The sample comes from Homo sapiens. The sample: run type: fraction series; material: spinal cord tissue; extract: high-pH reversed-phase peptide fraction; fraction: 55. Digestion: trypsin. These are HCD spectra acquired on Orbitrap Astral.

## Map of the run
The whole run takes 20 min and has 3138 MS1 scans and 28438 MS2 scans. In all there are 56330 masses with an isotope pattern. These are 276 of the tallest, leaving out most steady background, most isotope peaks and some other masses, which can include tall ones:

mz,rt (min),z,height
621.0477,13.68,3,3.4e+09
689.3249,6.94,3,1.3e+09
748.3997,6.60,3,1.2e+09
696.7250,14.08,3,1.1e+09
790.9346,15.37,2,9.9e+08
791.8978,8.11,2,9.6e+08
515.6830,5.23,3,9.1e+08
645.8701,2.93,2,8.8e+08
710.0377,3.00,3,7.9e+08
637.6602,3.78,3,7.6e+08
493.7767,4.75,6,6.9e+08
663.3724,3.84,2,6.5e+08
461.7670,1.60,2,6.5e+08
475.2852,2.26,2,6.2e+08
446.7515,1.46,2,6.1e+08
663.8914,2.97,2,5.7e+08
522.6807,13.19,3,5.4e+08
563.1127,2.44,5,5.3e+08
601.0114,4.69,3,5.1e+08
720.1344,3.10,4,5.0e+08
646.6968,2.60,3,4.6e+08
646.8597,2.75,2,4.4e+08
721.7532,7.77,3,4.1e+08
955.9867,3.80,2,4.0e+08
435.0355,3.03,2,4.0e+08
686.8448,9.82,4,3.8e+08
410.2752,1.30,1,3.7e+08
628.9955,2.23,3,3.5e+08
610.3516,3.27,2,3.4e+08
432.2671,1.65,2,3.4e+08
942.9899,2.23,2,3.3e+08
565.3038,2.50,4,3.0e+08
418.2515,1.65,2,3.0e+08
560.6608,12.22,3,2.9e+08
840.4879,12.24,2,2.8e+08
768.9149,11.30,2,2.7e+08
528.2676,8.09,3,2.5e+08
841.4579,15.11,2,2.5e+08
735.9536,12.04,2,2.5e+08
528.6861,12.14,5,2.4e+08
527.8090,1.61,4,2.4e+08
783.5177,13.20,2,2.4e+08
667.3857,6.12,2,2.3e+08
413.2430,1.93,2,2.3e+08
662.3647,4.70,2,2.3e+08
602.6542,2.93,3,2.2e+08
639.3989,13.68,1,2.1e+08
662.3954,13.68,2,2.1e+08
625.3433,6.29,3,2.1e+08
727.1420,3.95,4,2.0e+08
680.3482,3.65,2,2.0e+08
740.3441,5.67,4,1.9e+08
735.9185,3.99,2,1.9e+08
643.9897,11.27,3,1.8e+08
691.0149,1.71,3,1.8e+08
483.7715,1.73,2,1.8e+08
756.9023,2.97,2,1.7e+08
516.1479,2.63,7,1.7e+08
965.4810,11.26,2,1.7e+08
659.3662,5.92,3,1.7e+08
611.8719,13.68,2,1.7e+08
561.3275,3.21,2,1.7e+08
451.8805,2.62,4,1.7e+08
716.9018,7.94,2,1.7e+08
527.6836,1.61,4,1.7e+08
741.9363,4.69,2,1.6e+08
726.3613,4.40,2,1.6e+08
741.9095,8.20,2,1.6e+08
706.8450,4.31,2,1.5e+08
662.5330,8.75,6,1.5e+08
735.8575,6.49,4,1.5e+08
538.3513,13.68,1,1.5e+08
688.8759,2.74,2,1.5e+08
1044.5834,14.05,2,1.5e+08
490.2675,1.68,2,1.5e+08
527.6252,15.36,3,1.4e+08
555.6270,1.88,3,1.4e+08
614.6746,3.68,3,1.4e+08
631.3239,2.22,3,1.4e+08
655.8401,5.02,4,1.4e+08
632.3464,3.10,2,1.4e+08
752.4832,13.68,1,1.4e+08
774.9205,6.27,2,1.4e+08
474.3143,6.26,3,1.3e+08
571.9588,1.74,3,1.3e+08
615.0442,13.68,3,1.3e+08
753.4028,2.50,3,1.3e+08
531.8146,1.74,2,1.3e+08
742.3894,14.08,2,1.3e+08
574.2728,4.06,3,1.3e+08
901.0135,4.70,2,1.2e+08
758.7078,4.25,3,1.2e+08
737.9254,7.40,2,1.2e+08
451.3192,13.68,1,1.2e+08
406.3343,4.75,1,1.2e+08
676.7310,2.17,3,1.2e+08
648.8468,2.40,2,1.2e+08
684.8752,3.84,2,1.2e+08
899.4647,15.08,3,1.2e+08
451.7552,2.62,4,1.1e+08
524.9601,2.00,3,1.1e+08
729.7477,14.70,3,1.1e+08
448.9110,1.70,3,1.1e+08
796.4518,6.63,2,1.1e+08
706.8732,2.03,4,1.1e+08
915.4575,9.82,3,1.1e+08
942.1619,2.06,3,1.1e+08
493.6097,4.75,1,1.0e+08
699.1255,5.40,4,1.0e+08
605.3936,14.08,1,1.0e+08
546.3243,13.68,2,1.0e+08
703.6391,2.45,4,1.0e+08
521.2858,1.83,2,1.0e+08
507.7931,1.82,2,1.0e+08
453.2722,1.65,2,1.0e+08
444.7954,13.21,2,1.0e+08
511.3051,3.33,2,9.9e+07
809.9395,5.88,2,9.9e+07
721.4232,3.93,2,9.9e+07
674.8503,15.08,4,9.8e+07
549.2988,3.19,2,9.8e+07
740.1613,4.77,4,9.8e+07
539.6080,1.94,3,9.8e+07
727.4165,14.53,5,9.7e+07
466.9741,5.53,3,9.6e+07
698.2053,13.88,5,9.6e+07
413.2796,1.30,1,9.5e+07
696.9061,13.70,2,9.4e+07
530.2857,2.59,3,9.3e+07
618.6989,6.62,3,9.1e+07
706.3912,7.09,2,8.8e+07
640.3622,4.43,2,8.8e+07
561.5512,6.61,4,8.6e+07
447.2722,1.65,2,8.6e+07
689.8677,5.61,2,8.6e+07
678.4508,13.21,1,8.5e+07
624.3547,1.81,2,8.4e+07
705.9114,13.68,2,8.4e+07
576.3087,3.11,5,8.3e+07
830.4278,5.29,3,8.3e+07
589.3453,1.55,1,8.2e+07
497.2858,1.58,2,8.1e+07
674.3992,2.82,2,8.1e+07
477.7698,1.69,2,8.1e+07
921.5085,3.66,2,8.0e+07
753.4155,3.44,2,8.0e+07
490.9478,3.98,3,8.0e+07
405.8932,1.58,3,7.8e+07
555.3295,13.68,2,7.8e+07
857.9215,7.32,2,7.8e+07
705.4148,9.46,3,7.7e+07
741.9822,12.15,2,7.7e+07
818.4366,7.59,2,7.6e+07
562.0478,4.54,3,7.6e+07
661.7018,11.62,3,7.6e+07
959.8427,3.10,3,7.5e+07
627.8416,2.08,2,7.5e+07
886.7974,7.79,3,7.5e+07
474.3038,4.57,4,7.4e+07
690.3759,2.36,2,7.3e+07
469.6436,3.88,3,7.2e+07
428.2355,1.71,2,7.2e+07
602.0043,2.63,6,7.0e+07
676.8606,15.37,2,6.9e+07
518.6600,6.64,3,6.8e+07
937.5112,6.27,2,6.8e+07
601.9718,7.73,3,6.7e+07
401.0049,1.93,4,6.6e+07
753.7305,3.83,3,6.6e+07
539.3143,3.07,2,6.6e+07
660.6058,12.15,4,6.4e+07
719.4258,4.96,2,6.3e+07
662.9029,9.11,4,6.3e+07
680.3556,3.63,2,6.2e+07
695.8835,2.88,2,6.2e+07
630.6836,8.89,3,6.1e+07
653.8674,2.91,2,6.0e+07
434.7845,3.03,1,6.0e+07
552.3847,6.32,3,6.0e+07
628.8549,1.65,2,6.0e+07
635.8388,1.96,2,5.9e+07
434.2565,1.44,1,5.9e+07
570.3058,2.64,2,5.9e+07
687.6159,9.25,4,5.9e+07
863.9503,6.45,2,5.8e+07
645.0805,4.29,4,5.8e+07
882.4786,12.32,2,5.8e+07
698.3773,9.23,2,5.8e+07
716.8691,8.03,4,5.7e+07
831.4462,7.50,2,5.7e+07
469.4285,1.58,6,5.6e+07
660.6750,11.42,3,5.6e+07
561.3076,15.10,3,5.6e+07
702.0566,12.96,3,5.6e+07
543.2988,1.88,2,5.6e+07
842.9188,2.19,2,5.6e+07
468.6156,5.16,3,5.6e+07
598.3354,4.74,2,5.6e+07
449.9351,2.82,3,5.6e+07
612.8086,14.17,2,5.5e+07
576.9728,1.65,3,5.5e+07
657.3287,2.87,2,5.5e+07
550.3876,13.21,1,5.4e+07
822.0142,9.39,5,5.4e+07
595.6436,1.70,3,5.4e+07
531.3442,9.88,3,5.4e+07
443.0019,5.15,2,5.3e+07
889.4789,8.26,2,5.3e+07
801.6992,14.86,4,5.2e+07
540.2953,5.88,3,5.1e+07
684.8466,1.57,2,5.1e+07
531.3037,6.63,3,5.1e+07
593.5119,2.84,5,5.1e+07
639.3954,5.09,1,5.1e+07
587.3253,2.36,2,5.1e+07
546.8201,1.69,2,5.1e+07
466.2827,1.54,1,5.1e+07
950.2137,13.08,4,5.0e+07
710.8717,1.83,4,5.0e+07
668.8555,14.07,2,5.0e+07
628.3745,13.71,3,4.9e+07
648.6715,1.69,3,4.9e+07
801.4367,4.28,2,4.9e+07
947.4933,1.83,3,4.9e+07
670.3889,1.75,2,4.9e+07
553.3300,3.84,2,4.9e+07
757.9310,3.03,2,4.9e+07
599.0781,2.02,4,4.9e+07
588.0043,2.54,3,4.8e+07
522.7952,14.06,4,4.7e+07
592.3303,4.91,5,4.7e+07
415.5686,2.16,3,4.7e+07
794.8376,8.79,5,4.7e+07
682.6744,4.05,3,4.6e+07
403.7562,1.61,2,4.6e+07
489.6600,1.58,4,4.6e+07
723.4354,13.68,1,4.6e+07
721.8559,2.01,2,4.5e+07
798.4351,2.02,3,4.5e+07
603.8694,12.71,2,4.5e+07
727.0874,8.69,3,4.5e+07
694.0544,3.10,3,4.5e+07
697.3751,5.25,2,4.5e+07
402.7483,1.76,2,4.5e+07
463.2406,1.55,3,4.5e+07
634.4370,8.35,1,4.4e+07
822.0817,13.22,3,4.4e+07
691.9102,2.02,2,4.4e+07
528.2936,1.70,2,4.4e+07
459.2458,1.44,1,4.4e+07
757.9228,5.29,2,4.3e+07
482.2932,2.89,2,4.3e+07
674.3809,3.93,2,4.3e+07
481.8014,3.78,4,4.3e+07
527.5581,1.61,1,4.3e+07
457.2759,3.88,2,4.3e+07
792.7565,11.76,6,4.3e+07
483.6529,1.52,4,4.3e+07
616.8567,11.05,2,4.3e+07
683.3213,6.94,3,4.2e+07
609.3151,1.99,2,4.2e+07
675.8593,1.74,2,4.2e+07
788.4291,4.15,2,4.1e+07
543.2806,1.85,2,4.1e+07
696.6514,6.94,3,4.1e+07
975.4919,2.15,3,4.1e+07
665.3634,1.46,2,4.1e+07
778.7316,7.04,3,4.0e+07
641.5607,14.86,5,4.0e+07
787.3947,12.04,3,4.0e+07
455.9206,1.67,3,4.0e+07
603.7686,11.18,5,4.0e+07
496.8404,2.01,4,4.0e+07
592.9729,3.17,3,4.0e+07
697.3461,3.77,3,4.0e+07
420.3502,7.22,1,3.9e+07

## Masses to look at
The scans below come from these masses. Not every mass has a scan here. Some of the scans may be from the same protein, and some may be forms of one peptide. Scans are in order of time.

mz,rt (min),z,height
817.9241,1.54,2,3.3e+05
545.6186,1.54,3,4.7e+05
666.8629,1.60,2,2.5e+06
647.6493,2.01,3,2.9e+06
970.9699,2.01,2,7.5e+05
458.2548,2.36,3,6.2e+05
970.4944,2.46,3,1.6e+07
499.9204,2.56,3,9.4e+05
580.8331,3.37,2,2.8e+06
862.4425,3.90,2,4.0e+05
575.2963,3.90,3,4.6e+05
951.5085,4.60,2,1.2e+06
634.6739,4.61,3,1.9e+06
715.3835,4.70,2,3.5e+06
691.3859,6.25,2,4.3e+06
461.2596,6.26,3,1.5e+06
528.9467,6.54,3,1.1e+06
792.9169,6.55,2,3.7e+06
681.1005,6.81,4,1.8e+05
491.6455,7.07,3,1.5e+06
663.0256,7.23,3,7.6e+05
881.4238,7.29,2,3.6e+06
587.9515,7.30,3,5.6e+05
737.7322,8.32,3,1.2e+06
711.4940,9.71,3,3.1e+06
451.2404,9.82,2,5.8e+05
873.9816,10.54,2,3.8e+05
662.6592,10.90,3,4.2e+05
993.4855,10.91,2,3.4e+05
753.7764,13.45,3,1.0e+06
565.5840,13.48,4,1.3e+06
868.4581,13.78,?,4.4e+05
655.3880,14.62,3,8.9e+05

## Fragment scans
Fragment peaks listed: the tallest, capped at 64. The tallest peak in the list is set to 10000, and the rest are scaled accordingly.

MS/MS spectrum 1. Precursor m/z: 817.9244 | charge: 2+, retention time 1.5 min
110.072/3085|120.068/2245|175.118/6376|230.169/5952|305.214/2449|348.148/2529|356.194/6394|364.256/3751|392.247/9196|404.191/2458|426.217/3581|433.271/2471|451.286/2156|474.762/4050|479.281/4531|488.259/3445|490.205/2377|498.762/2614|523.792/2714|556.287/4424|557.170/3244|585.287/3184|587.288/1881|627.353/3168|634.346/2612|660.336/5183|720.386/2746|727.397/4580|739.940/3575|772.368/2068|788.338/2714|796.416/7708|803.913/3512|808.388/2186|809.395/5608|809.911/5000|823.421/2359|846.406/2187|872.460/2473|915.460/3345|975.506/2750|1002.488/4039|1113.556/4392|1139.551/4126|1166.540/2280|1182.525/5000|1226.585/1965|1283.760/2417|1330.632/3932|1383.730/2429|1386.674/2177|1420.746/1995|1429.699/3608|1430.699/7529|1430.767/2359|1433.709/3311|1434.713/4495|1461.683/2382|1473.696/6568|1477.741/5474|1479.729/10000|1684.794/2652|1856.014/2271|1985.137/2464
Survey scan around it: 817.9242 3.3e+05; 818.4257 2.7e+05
Assigned peaks:
| m/z | ion |
|---|---|
| 175.118 | y1 |
| 305.214 | cleaved tag |
| 364.256 | a1 |
| 392.247 | b1 |
| 451.286 | a2 |
| 479.281 | b2 |
| 587.288 | y7 |
| 720.386 | b5 |
| 915.460 | y11 |
| 1002.488 | y12 |
| 1139.551 | y14-NH3 |
| 1226.585 | y15-NH3 |
Sequence: (+304.21)-SSPGSVAASPSGGGGR (probable, 90%)
Source protein: Oxysterol-binding protein-related protein 10 (OSBPL10, Q9BXB5)

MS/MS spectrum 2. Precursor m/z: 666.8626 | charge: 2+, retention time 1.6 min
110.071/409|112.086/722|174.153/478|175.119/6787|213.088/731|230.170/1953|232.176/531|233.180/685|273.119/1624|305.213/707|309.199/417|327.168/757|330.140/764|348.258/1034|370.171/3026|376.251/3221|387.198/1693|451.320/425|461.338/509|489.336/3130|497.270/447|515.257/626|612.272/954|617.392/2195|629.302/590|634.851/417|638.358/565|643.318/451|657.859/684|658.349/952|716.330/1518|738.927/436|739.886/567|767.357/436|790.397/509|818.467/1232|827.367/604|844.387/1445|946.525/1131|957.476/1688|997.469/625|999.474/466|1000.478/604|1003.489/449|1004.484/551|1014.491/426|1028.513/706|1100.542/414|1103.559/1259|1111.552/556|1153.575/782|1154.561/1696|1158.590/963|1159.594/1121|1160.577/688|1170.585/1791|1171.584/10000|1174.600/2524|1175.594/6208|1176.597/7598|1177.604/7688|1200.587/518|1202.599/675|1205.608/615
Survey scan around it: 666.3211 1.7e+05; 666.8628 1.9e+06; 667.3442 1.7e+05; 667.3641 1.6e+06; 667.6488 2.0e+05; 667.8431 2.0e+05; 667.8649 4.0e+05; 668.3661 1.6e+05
Assigned peaks:
| m/z | ion |
|---|---|
| 112.086 | imm. R-NH3 |
| 175.119 | y1 |
| 273.119 | y2-NH3 |
| 305.213 | cleaved tag |
| 330.140 | int(QSN) |
| 348.258 | a1 |
| 370.171 | y3-NH3 |
| 376.251 | b1 |
| 387.198 | y3 |
| 461.338 | a2 |
| 489.336 | b2 |
| 515.257 | y4 |
| 612.272 | y5-NH3 |
| 617.392 | b3 |
| 629.302 | y5 |
| 657.859 | p-H2O²⁺ |
| 658.349 | p-NH3²⁺ |
| 716.330 | y6 |
| 818.467 | b5 |
| 827.367 | y7-NH3 |
| 844.387 | y7 |
| 946.525 | b6 |
| 957.476 | y8 |
Sequence: (+304.21)-AIQSNQPDR (secure, 99%)
Source protein: DnaJ homolog subfamily B member 12 (DNAJB12, Q9NXW2)

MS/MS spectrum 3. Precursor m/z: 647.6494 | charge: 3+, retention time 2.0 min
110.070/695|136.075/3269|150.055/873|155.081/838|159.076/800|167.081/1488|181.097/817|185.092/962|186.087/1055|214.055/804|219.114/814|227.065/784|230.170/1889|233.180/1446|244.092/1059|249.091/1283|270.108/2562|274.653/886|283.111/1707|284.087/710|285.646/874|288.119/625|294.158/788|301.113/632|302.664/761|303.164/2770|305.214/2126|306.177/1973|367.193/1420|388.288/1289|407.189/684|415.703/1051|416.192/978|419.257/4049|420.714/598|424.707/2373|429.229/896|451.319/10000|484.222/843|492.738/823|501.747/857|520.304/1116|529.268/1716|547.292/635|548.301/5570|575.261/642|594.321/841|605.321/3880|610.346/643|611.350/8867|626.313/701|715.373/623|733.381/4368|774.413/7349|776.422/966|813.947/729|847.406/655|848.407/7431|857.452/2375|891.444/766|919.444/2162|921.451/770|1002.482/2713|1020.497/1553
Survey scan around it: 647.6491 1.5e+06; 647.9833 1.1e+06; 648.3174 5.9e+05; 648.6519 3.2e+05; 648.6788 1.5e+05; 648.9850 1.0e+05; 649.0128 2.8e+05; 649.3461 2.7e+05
Assigned peaks:
| m/z | ion |
|---|---|
| 136.075 | imm. Y |
| 186.087 | int(GQ) |
| 244.092 | int(QD) |
| 249.091 | int(TM(+15.99)) |
| 270.108 | int(DAT-H2O) |
| 288.119 | int(DAT) |
| 301.113 | int(GQD) |
| 305.214 | cleaved tag |
| 306.177 | y2²⁺ |
| 419.257 | b1 |
| 451.319 | y1 |
| 520.304 | a2 |
| 548.301 | b2 |
| 594.321 | y2-NH3 |
| 605.321 | b3 |
| 611.350 | y2 |
| 626.313 | p-CH4SO³⁺ |
| 715.373 | b4-H2O |
| 733.381 | b4 |
| 774.413 | y3 |
| 848.407 | b5 |
| 857.452 | y4-CH4SO |
| 891.444 | a6 |
| 919.444 | b6 |
| 921.451 | y4 |
| 1002.482 | b7-H2O |
| 1020.497 | b7 |
Sequence: (+304.21)-NEGQDATM(+15.99)YC(+57.02)K(+304.21) (secure, 99%)
Source protein: Neuroplastin (NPTN, Q9Y639)

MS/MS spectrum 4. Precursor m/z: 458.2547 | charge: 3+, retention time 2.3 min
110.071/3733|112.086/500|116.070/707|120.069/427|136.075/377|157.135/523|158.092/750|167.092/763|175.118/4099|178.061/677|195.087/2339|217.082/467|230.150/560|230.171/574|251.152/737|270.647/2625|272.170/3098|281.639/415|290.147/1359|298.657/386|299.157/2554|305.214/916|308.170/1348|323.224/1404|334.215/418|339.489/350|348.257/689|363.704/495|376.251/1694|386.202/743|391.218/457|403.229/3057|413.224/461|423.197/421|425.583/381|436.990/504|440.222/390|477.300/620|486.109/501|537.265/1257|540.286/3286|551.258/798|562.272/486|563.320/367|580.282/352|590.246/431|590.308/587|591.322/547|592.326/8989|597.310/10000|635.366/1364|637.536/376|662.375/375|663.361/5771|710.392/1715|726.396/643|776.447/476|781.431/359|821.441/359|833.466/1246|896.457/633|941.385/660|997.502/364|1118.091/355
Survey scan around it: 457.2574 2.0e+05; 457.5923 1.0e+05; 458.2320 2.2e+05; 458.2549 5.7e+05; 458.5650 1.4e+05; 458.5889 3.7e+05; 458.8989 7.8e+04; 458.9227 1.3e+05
Assigned peaks:
| m/z | ion |
|---|---|
| 110.071 | imm. H |
| 112.086 | imm. R-NH3 |
| 158.092 | y1-NH3 |
| 167.092 | int(GH-CO) |
| 175.118 | y1 |
| 195.087 | int(GH) |
| 217.082 | int(TD) |
| 251.152 | int(HL) |
| 270.647 | y4²⁺ |
| 290.147 | y2 |
| 299.157 | y5²⁺ |
| 305.214 | cleaved tag |
| 308.170 | int(IGH) |
| 348.257 | a1 |
| 376.251 | b1 |
| 386.202 | y3-NH3 |
| 391.218 | y7²⁺ |
| 403.229 | y3 |
| 423.197 | int(GHLD) |
| 440.222 | y8-NH3²⁺ |
| 477.300 | b2 |
| 540.286 | y4 |
| 580.282 | y5-NH3 |
| 592.326 | b3 |
| 597.310 | y5 |
| 635.366 | a4 |
| 663.361 | b4 |
| 710.392 | y6 |
| 776.447 | b5 |
| 781.431 | y7 |
| 833.466 | b6 |
| 896.457 | y8 |
| 997.502 | y9 |
Sequence: (+304.21)-ATDAIGHLDR (secure, 99%)
Source protein: Interleukin enhancer-binding factor 3 (ILF3, Q12906)

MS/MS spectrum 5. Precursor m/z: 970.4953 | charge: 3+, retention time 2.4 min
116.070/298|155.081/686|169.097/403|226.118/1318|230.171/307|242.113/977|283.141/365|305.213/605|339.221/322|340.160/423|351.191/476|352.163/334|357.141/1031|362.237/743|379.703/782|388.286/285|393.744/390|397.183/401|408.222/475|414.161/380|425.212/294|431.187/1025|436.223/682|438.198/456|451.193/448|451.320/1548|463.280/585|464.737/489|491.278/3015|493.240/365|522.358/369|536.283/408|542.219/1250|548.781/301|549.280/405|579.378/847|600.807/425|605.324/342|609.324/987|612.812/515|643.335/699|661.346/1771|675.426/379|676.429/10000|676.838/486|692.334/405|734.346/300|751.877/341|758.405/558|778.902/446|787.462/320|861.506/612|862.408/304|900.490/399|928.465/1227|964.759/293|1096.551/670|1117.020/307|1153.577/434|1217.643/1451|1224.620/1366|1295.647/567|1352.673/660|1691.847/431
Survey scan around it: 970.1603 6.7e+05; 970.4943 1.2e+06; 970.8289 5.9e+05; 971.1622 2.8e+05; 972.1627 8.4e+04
Assigned peaks:
| m/z | ion |
|---|---|
| 305.213 | cleaved tag |
| 451.320 | y1 |
| 548.781 | b7²⁺ |
| 549.280 | b7²⁺ isotope |
| 579.378 | y2 |
| 1096.551 | b7 |
| 1153.577 | b8 |
Sequence: (+304.21)-HPDVEVDGFSELRWDDQQK(+304.21) with an M+1 precursor (favoured, 80%)
Source protein: Poly [ADP-ribose] polymerase 1 (PARP1, P09874), if the peptide is right

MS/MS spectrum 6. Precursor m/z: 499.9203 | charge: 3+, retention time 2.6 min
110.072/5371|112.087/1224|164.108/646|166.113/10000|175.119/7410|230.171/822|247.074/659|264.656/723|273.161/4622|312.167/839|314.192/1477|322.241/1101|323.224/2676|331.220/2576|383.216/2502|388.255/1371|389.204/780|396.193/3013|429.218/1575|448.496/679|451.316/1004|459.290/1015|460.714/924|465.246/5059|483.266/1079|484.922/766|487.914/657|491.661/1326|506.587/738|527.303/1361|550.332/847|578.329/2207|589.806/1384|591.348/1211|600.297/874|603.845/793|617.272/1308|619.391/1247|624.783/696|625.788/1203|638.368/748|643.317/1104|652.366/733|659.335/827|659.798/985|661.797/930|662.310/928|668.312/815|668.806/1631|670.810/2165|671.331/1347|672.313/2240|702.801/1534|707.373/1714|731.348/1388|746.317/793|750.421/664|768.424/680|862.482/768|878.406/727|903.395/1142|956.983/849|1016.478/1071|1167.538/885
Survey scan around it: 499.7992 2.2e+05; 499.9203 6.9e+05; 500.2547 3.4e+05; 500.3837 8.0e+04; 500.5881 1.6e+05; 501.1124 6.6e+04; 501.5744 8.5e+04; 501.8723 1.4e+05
Assigned peaks:
| m/z | ion |
|---|---|
| 112.087 | imm. R-NH3 |
| 166.113 | y2²⁺ |
| 175.119 | y1 |
| 247.074 | int(MD) |
| 273.161 | y4²⁺ |
| 314.192 | y2-NH3 |
| 331.220 | y2 |
| 396.193 | y6²⁺ |
| 429.218 | y3-NH3 |
| 460.714 | y7²⁺ |
| 465.246 | b1 |
| 527.303 | y4-H2O |
| 550.332 | a2 |
| 578.329 | b2 |
| 643.317 | y5-NH3 |
| 662.310 | b8²⁺ |
| 707.373 | b3 |
| 903.395 | y7-NH3 |
| 1016.478 | y8-NH3 |
| 1167.538 | b7 |
Sequence: (+304.21)-C(+57.02)LEMDVDRR (secure, 99%)
Source protein: Serine/threonine-protein kinase PAK 3 (PAK3, O75914)

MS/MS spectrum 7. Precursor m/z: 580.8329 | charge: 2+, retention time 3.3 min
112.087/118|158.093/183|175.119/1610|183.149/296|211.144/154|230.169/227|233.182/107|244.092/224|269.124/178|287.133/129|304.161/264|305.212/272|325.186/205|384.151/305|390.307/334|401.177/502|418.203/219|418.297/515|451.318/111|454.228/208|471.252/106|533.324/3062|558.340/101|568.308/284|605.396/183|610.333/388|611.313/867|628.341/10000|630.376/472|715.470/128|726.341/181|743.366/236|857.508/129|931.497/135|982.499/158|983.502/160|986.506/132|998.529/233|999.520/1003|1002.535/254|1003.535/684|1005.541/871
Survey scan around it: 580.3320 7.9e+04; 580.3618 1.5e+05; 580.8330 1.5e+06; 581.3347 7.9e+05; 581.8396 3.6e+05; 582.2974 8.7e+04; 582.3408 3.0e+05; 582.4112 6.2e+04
Assigned peaks:
| m/z | ion |
|---|---|
| 112.087 | imm. R-NH3 |
| 158.093 | y1-NH3 |
| 175.119 | y1 |
| 183.149 | int(PI-CO) |
| 211.144 | int(PI) |
| 244.092 | int(NE) |
| 287.133 | y2-NH3 |
| 304.161 | y2 |
| 305.212 | cleaved tag |
| 325.186 | int(PIN) |
| 390.307 | a1 |
| 401.177 | y3-NH3 |
| 418.203 | y3 |
| 418.297 | b1 |
| 454.228 | int(PINE) |
| 533.324 | b2 |
| 610.333 | y5-H2O |
| 611.313 | y5-NH3 |
| 628.341 | y5 |
| 630.376 | b3 |
| 726.341 | y6-NH3 |
| 743.366 | y6 |
| 857.508 | b5 |
Sequence: (+304.21)-IDPINER (secure, 99%)
Source protein: Ataxin-3-like protein (ATXN3L, Q9H3M9) (or a close relative)

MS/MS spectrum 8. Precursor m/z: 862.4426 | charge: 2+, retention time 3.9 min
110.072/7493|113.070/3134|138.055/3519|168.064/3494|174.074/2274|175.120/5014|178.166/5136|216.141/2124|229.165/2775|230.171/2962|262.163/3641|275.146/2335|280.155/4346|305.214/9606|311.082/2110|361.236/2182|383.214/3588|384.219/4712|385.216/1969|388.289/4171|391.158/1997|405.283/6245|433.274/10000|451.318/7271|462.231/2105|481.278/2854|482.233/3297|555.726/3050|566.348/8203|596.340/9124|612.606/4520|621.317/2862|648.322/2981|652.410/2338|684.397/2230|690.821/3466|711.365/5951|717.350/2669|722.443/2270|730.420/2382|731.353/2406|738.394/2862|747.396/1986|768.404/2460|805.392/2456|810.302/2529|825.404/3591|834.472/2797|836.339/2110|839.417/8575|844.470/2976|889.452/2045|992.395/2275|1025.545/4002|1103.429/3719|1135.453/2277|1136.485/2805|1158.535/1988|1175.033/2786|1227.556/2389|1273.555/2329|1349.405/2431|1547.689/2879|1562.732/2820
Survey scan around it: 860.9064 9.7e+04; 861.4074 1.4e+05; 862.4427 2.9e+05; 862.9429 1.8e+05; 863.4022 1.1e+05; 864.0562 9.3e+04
Assigned peaks:
| m/z | ion |
|---|---|
| 305.214 | cleaved tag |
| 391.158 | int(DQF) |
| 405.283 | a1 |
| 433.274 | b1 |
| 451.318 | y1 |
| 566.348 | y2 |
| 596.340 | b2 |
| 711.365 | b3 |
| 738.394 | y4 |
| 839.417 | b4 |
| 1158.535 | b7 |
| 1273.555 | b8 |
Sequence: (+304.21)-QYDQFGDDK(+304.21) (secure, 99%)
Source protein: DnaJ homolog subfamily B member 12 (DNAJB12, Q9NXW2)

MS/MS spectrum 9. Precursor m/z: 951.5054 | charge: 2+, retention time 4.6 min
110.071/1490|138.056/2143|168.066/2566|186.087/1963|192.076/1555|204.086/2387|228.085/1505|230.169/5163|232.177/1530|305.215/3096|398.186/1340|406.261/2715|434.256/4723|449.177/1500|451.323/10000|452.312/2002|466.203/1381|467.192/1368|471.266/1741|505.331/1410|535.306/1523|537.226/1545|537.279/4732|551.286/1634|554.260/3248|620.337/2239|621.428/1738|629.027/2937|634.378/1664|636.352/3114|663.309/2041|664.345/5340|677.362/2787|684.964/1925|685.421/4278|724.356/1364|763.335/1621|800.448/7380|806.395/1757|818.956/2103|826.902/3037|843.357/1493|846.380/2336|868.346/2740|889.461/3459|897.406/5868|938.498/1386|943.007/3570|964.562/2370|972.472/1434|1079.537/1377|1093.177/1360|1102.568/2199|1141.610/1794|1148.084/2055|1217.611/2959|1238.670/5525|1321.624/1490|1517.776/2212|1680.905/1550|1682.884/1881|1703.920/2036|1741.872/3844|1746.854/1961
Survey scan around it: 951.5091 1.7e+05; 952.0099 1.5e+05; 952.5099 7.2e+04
Assigned peaks:
| m/z | ion |
|---|---|
| 305.215 | cleaved tag |
| 406.261 | a1 |
| 434.256 | b1 |
| 451.323 | y1 |
| 535.306 | b2 |
| 554.260 | int(PQNVD) |
| 636.352 | a3 |
| 664.345 | b3 |
| 685.421 | y3 |
| 800.448 | y4 |
| 889.461 | b5 |
| 943.007 | p-NH3²⁺ |
| 1102.568 | b7 |
| 1141.610 | y7 |
| 1217.611 | b8 |
| 1238.670 | y8 |
Sequence: (+304.21)-ETEPQNVDFSK(+304.21) (secure, 99%)
Source protein: Pleckstrin homology domain-containing family A member 5 (PLEKHA5, Q9HAU0)

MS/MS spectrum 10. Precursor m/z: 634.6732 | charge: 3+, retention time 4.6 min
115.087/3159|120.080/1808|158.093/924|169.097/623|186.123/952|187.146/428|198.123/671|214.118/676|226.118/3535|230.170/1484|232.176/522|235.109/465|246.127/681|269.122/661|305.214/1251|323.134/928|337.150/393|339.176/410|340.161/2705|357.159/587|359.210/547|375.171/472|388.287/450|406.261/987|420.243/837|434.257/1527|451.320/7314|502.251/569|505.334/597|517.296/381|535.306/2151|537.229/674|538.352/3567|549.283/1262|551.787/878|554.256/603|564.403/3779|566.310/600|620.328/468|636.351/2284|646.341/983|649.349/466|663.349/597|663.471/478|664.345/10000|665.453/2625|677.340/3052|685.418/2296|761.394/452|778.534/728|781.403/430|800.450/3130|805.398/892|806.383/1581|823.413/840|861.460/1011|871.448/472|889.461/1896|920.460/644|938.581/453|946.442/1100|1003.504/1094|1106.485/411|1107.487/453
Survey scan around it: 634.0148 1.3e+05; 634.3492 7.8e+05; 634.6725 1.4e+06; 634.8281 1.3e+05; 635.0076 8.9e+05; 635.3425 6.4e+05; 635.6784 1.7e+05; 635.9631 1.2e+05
The same neutral mass as scan 9, at another charge and at about the same time. Recurring here: scan 9's b1, b2, b3, b5, y1, y3 and y4.
Assigned peaks:
| m/z | ion |
|---|---|
| 120.080 | imm. F |
| 186.123 | int(NV-CO) |
| 198.123 | int(PQ-CO) |
| 214.118 | int(NV) |
| 226.118 | int(PQ) |
| 235.109 | int(FS) |
| 305.214 | cleaved tag |
| 340.161 | int(PQN) |
| 406.261 | a1 |
| 434.257 | b1 |
| 451.320 | y1 |
| 517.296 | b2-H2O |
| 535.306 | b2 |
| 538.352 | y2 |
| 554.256 | int(PQNVD) |
| 636.351 | a3 |
| 646.341 | b3-H2O |
| 664.345 | b3 |
| 685.418 | y3 |
| 761.394 | b4 |
| 800.450 | y4 |
| 861.460 | a5 |
| 871.448 | b5-H2O |
| 889.461 | b5 |
| 1003.504 | b6 |
Sequence: (+304.21)-ETEPQNVDFSK(+304.21) (secure, 99%)
Source protein: Pleckstrin homology domain-containing family A member 5 (PLEKHA5, Q9HAU0)

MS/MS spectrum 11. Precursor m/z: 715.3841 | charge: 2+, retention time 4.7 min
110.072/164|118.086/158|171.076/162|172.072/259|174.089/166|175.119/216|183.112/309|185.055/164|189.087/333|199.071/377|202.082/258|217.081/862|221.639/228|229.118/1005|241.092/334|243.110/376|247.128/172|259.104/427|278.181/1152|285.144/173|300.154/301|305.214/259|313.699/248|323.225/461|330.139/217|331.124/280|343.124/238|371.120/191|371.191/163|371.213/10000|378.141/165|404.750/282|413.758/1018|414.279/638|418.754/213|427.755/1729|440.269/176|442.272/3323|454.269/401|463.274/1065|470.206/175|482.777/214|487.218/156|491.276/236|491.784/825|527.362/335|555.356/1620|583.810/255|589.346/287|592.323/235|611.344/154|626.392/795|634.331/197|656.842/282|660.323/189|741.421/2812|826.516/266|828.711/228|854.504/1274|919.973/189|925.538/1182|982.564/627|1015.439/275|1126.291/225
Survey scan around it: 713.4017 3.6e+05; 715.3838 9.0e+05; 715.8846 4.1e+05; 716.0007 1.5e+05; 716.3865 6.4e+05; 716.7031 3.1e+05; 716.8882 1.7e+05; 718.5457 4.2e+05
Assigned peaks:
| m/z | ion |
|---|---|
| 110.072 | imm. H |
| 118.086 | y1 |
| 172.072 | int(GN) |
| 174.089 | int(NS-CO) |
| 189.087 | int(SE-CO) |
| 199.071 | int(SE-H2O) |
| 202.082 | int(NS) |
| 217.081 | int(SE) |
| 229.118 | y2-H2O |
| 241.092 | int(GNS-H2O) |
| 243.110 | int(AGN) |
| 247.128 | y2 |
| 259.104 | int(GNS) |
| 300.154 | int(IAD) |
| 305.214 | cleaved tag |
| 330.139 | int(AGNS) |
| 331.124 | int(NSE) |
| 371.191 | int(ADLA) |
| 414.279 | a1 |
| 418.754 | b5-H2O²⁺ |
| 427.755 | b5²⁺ |
| 442.272 | b1 |
| 454.269 | b6-H2O²⁺ |
| 463.274 | b6²⁺ |
| 482.777 | b7-H2O²⁺ |
| 487.218 | y5-H2O |
| 491.784 | b7²⁺ |
| 527.362 | a2 |
| 555.356 | b2 |
| 583.810 | b9-NH3²⁺ |
| 592.323 | b9²⁺ |
| 626.392 | b3 |
| 656.842 | b10²⁺ |
| 741.421 | b4 |
| 854.504 | b5 |
| 925.538 | b6 |
| 982.564 | b7 |
Sequence: (+304.21)-HIADLAGNSEV (secure, 99%)
Source protein: Alpha-enolase (ENO1, P06733)

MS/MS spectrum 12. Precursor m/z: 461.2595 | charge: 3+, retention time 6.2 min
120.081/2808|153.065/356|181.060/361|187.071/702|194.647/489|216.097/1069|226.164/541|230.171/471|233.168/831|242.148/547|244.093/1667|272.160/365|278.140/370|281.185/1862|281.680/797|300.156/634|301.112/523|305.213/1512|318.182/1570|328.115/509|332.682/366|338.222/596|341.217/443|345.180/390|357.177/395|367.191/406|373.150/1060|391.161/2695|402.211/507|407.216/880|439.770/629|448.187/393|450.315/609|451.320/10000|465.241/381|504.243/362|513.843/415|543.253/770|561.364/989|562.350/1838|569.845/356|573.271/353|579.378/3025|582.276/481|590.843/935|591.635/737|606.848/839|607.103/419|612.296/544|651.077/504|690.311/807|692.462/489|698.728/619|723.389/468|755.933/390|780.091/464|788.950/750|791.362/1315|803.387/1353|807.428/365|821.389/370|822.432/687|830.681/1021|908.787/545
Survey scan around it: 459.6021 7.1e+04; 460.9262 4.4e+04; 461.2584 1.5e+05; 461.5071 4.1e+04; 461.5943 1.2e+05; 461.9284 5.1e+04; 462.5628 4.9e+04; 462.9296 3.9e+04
Assigned peaks:
| m/z | ion |
|---|---|
| 120.081 | imm. F |
| 187.071 | int(GE) |
| 216.097 | a2 |
| 226.164 | y1²⁺ |
| 242.148 | int(LQ) |
| 244.093 | b2 |
| 281.680 | y2-NH3²⁺ |
| 300.156 | int(LGE) |
| 305.213 | cleaved tag |
| 318.182 | int(FLG) |
| 338.222 | y3-NH3²⁺ |
| 373.150 | b3-H2O |
| 391.161 | b3 |
| 439.770 | y5²⁺ |
| 451.320 | y1 |
| 504.243 | b4 |
| 543.253 | b5-H2O |
| 561.364 | y2-H2O |
| 562.350 | y2-NH3 |
| 569.845 | y7²⁺ |
| 579.378 | y2 |
| 690.311 | b6 |
| 692.462 | y3 |
| 803.387 | b7 |
Sequence: NEFLGELQK(+304.21) (secure, 99%)
Source protein: Septin-11 (SEPTIN11, Q9NVA2) (or a close relative)

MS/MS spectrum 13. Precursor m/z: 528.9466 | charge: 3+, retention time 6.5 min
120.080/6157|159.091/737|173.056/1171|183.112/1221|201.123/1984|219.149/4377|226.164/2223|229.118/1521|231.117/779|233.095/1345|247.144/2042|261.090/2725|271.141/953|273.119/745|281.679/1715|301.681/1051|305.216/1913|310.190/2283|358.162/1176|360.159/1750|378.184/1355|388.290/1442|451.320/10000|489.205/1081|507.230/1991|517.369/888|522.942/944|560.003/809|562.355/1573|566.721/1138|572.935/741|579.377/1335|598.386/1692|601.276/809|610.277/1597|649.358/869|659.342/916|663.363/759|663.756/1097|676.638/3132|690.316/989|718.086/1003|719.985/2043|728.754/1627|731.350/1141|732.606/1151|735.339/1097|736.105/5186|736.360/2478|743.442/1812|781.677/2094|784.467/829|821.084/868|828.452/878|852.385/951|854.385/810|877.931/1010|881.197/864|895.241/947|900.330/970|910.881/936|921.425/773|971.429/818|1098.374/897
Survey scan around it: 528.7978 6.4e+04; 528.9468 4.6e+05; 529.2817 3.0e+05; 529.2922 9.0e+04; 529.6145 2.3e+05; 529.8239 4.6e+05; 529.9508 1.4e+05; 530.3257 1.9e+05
Assigned peaks:
| m/z | ion |
|---|---|
| 120.080 | imm. F |
| 219.149 | a2 |
| 226.164 | y1²⁺ |
| 247.144 | b2 |
| 281.679 | y2-NH3²⁺ |
| 305.216 | cleaved tag |
| 310.190 | y3-NH3²⁺ |
| 358.162 | int(EVE) |
| 360.159 | int(VME) |
| 378.184 | b3 |
| 451.320 | y1 |
| 489.205 | int(MEVE) |
| 507.230 | b4 |
| 522.942 | p-H2O³⁺ |
| 562.355 | y2-NH3 |
| 579.377 | y2 |
| 735.339 | b6 |
Sequence: FVMEVEVDGQK(+304.21) (secure, 99%)
Source protein: Interleukin enhancer-binding factor 3 (ILF3, Q12906) (or a close relative)

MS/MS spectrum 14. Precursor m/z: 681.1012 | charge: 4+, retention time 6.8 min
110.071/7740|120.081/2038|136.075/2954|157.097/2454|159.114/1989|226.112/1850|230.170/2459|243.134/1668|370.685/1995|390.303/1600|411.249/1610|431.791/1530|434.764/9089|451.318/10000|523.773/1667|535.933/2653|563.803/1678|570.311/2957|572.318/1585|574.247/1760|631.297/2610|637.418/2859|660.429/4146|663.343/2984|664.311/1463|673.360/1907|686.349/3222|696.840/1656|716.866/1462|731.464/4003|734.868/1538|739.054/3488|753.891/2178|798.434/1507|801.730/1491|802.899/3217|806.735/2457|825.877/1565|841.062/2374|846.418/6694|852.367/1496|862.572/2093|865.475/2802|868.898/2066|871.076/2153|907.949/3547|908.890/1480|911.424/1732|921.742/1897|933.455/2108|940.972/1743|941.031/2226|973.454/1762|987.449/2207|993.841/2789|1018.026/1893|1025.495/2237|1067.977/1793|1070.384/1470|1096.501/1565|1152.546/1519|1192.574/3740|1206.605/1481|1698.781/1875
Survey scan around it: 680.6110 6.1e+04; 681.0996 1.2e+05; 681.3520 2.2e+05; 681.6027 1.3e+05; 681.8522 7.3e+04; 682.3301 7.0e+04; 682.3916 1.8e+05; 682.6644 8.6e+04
Assigned peaks:
| m/z | ion |
|---|---|
| 110.071 | imm. H |
| 136.075 | imm. Y |
| 390.303 | a1 |
| 434.764 | b5²⁺ |
| 451.318 | y1 |
| 563.803 | b7²⁺ |
| 637.418 | y3 |
| 660.429 | b3 |
| 664.311 | y14³⁺ |
| 731.464 | b4 |
| 802.899 | b11²⁺ |
| 846.418 | b12²⁺ |
| 987.449 | y14-NH3²⁺ |
| 1152.546 | y17²⁺ |
Sequence: (+304.21)-LLEAHEEQNVDSYTESVK(+304.21) and a sodium ion in place of a proton (+21.982 Da), position not fixed by the fragments (probable, 90%)
Source protein: Alpha-soluble NSF attachment protein (NAPA, P54920)

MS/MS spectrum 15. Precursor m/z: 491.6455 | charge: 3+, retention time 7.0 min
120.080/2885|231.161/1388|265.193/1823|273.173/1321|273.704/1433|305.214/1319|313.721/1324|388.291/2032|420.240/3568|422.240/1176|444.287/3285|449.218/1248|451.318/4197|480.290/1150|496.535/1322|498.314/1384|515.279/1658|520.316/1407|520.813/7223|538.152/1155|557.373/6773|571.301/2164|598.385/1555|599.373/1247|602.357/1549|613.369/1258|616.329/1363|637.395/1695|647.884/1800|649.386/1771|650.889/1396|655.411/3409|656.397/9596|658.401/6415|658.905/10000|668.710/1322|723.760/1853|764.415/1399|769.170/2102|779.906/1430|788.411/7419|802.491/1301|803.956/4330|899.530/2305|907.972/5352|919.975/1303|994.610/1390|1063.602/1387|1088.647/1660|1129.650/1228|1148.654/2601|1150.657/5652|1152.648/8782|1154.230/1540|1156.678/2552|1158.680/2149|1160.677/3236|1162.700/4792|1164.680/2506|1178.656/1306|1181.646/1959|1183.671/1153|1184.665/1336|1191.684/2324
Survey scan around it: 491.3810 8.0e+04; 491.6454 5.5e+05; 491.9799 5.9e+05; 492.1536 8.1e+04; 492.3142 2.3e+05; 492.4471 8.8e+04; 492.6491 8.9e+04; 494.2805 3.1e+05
Assigned peaks:
| m/z | ion |
|---|---|
| 120.080 | imm. F |
| 231.161 | b1²⁺ |
| 305.214 | cleaved tag |
| 451.318 | y1 |
| 557.373 | b2-NH3 |
| 598.385 | y2 |
| 637.395 | y3-H2O |
| 655.411 | y3 |
| 802.491 | y4 |
| 899.530 | y5 |
Sequence: (+304.21)-RIPFGFK(+304.21) (probable, 90%)
Source protein: DNA-directed RNA polymerase II subunit RPB1 (POLR2A, P24928)

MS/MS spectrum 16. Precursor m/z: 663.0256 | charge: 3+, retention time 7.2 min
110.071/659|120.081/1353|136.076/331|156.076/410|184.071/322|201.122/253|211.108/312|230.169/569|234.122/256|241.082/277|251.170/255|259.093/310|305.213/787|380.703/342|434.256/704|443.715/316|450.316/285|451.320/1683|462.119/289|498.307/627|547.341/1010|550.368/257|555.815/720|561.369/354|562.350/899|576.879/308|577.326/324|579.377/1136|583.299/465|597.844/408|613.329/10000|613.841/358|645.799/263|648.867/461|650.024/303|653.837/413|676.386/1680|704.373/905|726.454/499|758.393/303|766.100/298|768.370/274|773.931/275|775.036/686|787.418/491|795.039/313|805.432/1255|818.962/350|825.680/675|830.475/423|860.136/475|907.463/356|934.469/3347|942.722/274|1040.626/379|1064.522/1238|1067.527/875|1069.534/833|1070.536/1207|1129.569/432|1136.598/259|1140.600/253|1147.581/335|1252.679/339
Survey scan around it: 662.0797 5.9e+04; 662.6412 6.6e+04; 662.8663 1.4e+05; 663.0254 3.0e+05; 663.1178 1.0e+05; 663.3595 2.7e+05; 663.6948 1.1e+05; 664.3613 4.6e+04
Assigned peaks:
| m/z | ion |
|---|---|
| 120.081 | imm. F |
| 305.213 | cleaved tag |
| 434.256 | b1 |
| 451.320 | y1 |
| 547.341 | b2 |
| 561.369 | y2-H2O |
| 562.350 | y2-NH3 |
| 579.377 | y2 |
| 676.386 | b3 |
| 726.454 | y3 |
| 787.418 | b4-H2O |
| 805.432 | b4 |
| 934.469 | b5 |
| 1129.569 | b7-H2O |
| 1147.581 | b7 |
Sequence: (+304.21)-ELEEEVNNFQK(+304.21) (secure, 99%)
Source protein: Septin-11 (SEPTIN11, Q9NVA2)

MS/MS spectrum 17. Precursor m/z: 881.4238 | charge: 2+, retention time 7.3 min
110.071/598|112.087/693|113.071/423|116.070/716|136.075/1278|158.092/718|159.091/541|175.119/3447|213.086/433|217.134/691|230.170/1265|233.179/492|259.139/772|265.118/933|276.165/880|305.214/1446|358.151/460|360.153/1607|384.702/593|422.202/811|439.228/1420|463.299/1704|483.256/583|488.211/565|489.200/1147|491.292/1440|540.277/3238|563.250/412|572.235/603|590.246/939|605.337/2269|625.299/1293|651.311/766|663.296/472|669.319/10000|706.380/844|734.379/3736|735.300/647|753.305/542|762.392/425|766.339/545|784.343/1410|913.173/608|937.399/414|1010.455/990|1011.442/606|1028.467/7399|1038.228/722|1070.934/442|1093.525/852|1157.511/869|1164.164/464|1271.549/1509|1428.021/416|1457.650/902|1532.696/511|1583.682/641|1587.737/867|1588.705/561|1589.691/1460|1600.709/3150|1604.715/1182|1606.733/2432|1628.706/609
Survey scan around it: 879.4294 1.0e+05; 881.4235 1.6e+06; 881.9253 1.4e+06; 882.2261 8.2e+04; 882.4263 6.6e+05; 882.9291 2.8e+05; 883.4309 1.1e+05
Assigned peaks:
| m/z | ion |
|---|---|
| 112.087 | imm. R-NH3 |
| 136.075 | imm. Y |
| 158.092 | y1-NH3 |
| 159.091 | imm. W |
| 175.119 | y1 |
| 259.139 | y2-NH3 |
| 265.118 | int(TY) |
| 276.165 | y2 |
| 305.214 | cleaved tag |
| 360.153 | int(PFD) |
| 422.202 | y3-NH3 |
| 439.228 | y3 |
| 463.299 | a1 |
| 488.211 | int(NEPF) |
| 489.200 | int(EPFD) |
| 491.292 | b1 |
| 540.277 | y4 |
| 590.246 | int(PFDET) |
| 605.337 | b2 |
| 651.311 | y5-H2O |
| 669.319 | y5 |
| 706.380 | a3 |
| 734.379 | b3 |
| 753.305 | int(PFDETY) |
| 766.339 | y6-H2O |
| 784.343 | y6 |
| 1010.455 | y8-H2O |
| 1011.442 | y8-NH3 |
| 1028.467 | y8 |
| 1093.525 | b6 |
| 1157.511 | y9 |
| 1271.549 | y10 |
| 1587.737 | b10 |
Sequence: (+304.21)-WNEPFDETYTR (secure, 99%)
Source protein: Serpin B9 (SERPINB9, P50453)

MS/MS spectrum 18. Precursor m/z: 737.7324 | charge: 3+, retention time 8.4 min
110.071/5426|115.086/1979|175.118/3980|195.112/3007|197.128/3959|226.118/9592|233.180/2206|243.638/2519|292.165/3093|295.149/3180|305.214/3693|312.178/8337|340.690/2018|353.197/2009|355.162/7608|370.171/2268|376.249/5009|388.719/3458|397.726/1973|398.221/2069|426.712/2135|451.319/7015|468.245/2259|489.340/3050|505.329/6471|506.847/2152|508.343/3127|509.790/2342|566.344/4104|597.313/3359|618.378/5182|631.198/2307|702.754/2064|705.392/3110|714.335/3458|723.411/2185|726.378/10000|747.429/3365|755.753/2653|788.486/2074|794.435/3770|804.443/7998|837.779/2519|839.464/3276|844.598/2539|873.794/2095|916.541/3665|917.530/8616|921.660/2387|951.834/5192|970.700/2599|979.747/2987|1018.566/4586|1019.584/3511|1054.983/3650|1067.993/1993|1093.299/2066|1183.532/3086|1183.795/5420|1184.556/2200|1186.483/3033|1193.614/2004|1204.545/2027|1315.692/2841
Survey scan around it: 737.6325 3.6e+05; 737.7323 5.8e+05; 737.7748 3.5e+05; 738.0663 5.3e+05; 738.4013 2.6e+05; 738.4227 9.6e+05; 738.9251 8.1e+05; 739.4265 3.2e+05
Assigned peaks:
| m/z | ion |
|---|---|
| 305.214 | cleaved tag |
| 355.162 | int(PQE) |
| 376.249 | b1 |
| 451.319 | y1 |
| 468.245 | int(PQEI) |
| 489.340 | b2 |
| 566.344 | y2 |
| 597.313 | y7²⁺ |
| 618.378 | b3 |
| 726.378 | y3 |
| 747.429 | b4 |
| 804.443 | b5 |
| 839.464 | y4 |
| 917.530 | b6 |
| 1018.566 | b7 |
| 1193.614 | y7 |
Sequence: (+304.21)-ALEEGLTPQEIC(+57.02)DK(+304.21) (secure, 99%)
Source protein: Methionine--tRNA ligase, cytoplasmic (MARS1, P56192)

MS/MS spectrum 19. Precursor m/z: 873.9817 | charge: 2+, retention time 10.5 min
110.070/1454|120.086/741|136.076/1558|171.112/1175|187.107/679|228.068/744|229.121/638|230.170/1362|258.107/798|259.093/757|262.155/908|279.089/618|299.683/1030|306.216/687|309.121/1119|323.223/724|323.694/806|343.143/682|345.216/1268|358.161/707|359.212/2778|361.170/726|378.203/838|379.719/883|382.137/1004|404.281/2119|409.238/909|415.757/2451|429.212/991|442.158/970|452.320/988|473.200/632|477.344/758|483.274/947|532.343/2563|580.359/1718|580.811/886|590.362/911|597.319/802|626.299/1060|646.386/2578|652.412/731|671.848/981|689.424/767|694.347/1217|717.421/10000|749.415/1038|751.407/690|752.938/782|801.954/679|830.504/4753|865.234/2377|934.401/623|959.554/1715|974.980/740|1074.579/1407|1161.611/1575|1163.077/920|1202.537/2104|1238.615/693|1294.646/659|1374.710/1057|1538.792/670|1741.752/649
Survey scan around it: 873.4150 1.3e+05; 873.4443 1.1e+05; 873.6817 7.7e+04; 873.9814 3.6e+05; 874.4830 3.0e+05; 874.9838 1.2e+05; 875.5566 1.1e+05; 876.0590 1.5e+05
Assigned peaks:
| m/z | ion |
|---|---|
| 345.216 | y4 |
| 358.161 | int(LED) |
| 404.281 | b1 |
| 532.343 | b2 |
| 646.386 | b4 |
| 689.424 | a5 |
| 717.421 | b5 |
| 830.504 | b6 |
| 959.554 | b7 |
| 1074.579 | b8 |
| 1161.611 | b9 |
Sequence: (+304.21)-VQGGALEDSQLVAGV (secure, 99%)
Source protein: T-complex protein 1 subunit eta (CCT7, Q99832)

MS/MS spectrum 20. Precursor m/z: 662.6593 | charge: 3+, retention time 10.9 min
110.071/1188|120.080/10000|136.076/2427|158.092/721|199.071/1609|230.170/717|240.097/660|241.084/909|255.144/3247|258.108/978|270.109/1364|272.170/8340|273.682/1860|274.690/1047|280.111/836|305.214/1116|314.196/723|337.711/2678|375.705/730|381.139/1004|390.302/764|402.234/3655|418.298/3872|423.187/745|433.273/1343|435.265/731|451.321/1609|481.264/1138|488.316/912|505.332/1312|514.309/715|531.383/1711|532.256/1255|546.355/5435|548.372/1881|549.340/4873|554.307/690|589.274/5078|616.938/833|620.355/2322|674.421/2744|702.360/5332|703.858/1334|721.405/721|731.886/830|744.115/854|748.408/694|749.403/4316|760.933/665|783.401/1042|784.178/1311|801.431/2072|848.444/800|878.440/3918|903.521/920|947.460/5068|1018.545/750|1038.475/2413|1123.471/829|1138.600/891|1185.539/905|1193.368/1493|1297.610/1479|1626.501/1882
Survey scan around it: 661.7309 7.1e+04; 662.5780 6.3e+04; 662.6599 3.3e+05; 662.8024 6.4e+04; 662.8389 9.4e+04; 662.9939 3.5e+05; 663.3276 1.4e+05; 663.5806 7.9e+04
Assigned peaks:
| m/z | ion |
|---|---|
| 120.080 | imm. F |
| 158.092 | y1-NH3 |
| 255.144 | y2-NH3 |
| 272.170 | y2 |
| 305.214 | cleaved tag |
| 390.302 | a1 |
| 418.298 | b1 |
| 505.332 | b2 |
| 532.256 | y4 |
| 589.274 | y5 |
| 620.355 | b3 |
| 702.360 | y6 |
| 721.405 | a4 |
| 749.403 | b4 |
| 801.431 | y7 |
| 878.440 | b5 |
| 1038.475 | b6 |
| 1185.539 | b7 |
Sequence: (+304.21)-ISDEEC(+57.02)FVLGMEPR (secure, 99%)
Source protein: DNA-directed RNA polymerase II subunit RPB1 (POLR2A, P24928)

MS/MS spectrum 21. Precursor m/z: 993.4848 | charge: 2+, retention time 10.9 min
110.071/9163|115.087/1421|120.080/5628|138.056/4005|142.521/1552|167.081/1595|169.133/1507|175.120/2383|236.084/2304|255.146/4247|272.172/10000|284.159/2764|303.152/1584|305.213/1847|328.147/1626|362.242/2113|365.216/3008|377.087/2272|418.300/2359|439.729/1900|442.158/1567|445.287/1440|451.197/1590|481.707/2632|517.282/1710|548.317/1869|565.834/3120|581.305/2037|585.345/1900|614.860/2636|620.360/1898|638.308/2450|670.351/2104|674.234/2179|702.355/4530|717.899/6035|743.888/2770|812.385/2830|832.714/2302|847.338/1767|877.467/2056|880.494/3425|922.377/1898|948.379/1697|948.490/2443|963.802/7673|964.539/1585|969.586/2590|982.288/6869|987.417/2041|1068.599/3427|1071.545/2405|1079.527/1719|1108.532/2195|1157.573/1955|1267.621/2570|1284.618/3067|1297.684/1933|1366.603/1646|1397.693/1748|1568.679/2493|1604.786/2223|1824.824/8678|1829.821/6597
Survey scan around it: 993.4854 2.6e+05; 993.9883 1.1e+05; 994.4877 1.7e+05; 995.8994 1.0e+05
The same neutral mass as scan 20, at another charge and at about the same time. Shared peaks include that scan's b1, b3, y2 and y6.
Assigned peaks:
| m/z | ion |
|---|---|
| 120.080 | imm. F |
| 175.120 | y1 |
| 255.146 | y2-NH3 |
| 272.172 | y2 |
| 305.213 | cleaved tag |
| 418.300 | b1 |
| 620.360 | b3 |
| 702.355 | y6 |
| 948.490 | y8 |
| 1108.532 | y9 |
| 1284.618 | b8 |
| 1366.603 | y11 |
| 1397.693 | b9 |
| 1568.679 | y13 |
Sequence: (+304.21)-ISDEEC(+57.02)FVLGMEPR (secure, 99%)
Source protein: DNA-directed RNA polymerase II subunit RPB1 (POLR2A, P24928)

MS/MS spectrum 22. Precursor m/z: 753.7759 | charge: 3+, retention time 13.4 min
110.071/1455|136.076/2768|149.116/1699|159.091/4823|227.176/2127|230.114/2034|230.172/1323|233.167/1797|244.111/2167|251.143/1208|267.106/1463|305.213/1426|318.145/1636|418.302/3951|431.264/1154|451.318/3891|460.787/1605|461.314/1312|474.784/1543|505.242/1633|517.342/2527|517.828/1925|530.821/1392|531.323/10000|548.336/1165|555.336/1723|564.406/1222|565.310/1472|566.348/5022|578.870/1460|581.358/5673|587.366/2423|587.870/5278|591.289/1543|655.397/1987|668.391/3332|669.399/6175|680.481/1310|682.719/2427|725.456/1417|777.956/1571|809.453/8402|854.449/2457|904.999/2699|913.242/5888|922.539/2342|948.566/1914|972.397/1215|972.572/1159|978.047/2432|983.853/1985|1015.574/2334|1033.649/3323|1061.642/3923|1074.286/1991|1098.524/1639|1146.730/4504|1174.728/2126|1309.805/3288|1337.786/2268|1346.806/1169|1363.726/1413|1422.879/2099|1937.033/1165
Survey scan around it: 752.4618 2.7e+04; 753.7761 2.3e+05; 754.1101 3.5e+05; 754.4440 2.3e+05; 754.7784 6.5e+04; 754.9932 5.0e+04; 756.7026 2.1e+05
Assigned peaks:
| m/z | ion |
|---|---|
| 136.076 | imm. Y |
| 159.091 | imm. W |
| 227.176 | int(LL) |
| 305.213 | cleaved tag |
| 431.264 | b5²⁺ |
| 451.318 | y1 |
| 461.314 | b1 |
| 474.784 | b6²⁺ |
| 531.323 | b7²⁺ |
| 548.336 | y2-H2O |
| 566.348 | y2 |
| 578.870 | b8-H2O²⁺ |
| 587.870 | b8²⁺ |
| 669.399 | b9²⁺ |
| 777.956 | y11²⁺ |
| 809.453 | y4 |
| 904.999 | b13²⁺ |
| 922.539 | y5 |
| 948.566 | b6 |
| 1033.649 | a7 |
| 1061.642 | b7 |
| 1146.730 | a8 |
| 1174.728 | b8 |
| 1337.786 | b9 |
Sequence: (+304.21)-RPFGVSLLYIGWDK(+304.21) (secure, 99%)
Source protein: Proteasome subunit alpha type-4 (PSMA4, P25789)

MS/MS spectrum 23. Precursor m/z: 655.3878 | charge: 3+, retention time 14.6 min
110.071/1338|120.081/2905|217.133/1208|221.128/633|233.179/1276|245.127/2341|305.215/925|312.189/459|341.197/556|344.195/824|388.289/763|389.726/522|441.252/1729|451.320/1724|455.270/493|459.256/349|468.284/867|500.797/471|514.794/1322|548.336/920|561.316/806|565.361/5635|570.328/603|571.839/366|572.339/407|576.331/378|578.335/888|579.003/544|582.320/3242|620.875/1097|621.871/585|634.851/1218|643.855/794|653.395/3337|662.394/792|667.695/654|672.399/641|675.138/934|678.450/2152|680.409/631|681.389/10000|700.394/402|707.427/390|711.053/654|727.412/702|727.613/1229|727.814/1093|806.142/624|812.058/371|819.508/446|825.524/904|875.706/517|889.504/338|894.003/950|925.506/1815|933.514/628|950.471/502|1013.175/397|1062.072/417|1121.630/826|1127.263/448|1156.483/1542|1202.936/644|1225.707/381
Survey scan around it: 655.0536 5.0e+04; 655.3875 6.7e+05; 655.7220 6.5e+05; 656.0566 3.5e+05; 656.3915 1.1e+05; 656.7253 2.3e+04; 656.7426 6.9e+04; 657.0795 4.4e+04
Assigned peaks:
| m/z | ion |
|---|---|
| 120.081 | imm. F |
| 217.133 | int(PF-CO) |
| 245.127 | int(PF) |
| 305.215 | cleaved tag |
| 344.195 | int(VPF) |
| 451.320 | y1 |
| 455.270 | y5-NH3²⁺ |
| 468.284 | b1 |
| 548.336 | y2-NH3 |
| 565.361 | y2 |
| 582.320 | b2 |
| 653.395 | a3 |
| 678.450 | y3 |
| 681.389 | b3 |
| 825.524 | y4 |
| 925.506 | b5 |
| 1121.630 | b7-H2O |
Sequence: (+304.21)-YNVPFLTFINK(+304.21) (secure, 99%)
Source protein: Elongation factor G, mitochondrial (GFM1, Q96RP9)

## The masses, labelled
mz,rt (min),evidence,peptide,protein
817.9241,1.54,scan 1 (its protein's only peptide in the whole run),(+304.21)-SSPGSVAASPSGGGGR,OSBPL10 (rests on one peptide)
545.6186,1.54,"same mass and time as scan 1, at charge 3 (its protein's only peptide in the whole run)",(+304.21)-SSPGSVAASPSGGGGR,OSBPL10 (rests on one peptide)
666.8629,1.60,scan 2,(+304.21)-AIQSNQPDR,DNAJB12
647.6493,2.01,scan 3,(+304.21)-NEGQDATM(+15.99)YC(+57.02)K(+304.21),NPTN
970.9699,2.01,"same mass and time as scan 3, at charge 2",(+304.21)-NEGQDATM(+15.99)YC(+57.02)K(+304.21),NPTN
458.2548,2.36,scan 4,(+304.21)-ATDAIGHLDR,ILF3
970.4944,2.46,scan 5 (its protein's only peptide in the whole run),(+304.21)-HPDVEVDGFSELRWDDQQK(+304.21) with an M+1 precursor (uncertain),"PARP1, if the peptide is right (rests on one peptide)"
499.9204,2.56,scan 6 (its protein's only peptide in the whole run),(+304.21)-C(+57.02)LEMDVDRR,PAK3 (rests on one peptide)
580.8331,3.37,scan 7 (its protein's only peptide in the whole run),(+304.21)-IDPINER,ATXN3L (or a close relative) (rests on one peptide)
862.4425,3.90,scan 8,(+304.21)-QYDQFGDDK(+304.21),DNAJB12
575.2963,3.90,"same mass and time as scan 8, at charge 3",(+304.21)-QYDQFGDDK(+304.21),DNAJB12
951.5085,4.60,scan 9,(+304.21)-ETEPQNVDFSK(+304.21),PLEKHA5
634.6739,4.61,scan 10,(+304.21)-ETEPQNVDFSK(+304.21),PLEKHA5
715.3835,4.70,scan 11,(+304.21)-HIADLAGNSEV,ENO1
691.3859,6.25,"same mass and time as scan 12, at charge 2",NEFLGELQK(+304.21),SEPTIN11 (or a close relative)
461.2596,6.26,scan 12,NEFLGELQK(+304.21),SEPTIN11 (or a close relative)
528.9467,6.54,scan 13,FVMEVEVDGQK(+304.21),ILF3 (or a close relative)
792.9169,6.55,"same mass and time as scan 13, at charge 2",FVMEVEVDGQK(+304.21),ILF3 (or a close relative)
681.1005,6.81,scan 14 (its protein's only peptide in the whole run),"(+304.21)-LLEAHEEQNVDSYTESVK(+304.21), carrying a sodium ion in place of a proton (+21.982 Da) at an undetermined site",NAPA (rests on one peptide)
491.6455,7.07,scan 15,(+304.21)-RIPFGFK(+304.21),POLR2A
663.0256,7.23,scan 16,(+304.21)-ELEEEVNNFQK(+304.21),SEPTIN11
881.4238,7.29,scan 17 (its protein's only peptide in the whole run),(+304.21)-WNEPFDETYTR,SERPINB9 (rests on one peptide)
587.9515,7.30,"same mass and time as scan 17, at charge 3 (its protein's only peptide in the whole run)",(+304.21)-WNEPFDETYTR,SERPINB9 (rests on one peptide)
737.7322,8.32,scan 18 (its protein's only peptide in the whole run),(+304.21)-ALEEGLTPQEIC(+57.02)DK(+304.21),MARS1 (rests on one peptide)
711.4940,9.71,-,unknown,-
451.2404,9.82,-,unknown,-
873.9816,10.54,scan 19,(+304.21)-VQGGALEDSQLVAGV,CCT7
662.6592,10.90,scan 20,(+304.21)-ISDEEC(+57.02)FVLGMEPR,POLR2A
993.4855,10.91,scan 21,(+304.21)-ISDEEC(+57.02)FVLGMEPR,POLR2A
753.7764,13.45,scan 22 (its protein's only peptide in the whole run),(+304.21)-RPFGVSLLYIGWDK(+304.21),PSMA4 (rests on one peptide)
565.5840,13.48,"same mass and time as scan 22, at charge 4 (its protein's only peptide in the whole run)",(+304.21)-RPFGVSLLYIGWDK(+304.21),PSMA4 (rests on one peptide)
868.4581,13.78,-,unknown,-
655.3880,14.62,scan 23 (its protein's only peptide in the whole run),(+304.21)-YNVPFLTFINK(+304.21),GFM1 (rests on one peptide)

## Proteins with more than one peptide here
- Scans 2 and 8: 2 peptides of DnaJ homolog subfamily B member 12 (DNAJB12, Q9NXW2). These scans cover residues 18-26 and 169-177 of its 375 residues.
- Scans 4 and 13: 2 peptides of Interleukin enhancer-binding factor 3 (ILF3, Q12906). These scans cover residues 299-308 and 555-565 of its 894 residues. 1 of the peptides could also come from a close relative.
- Scans 12 and 16: 2 peptides of Septin-11 (SEPTIN11, Q9NVA2). These scans cover residues 328-336 and 387-397 of its 429 residues. 1 of the peptides could also come from a close relative.
- Scans 15, 20 and 21: 2 peptides of DNA-directed RNA polymerase II subunit RPB1 (POLR2A, P24928). These scans cover residues 228-241 and 797-803 of its 1970 residues.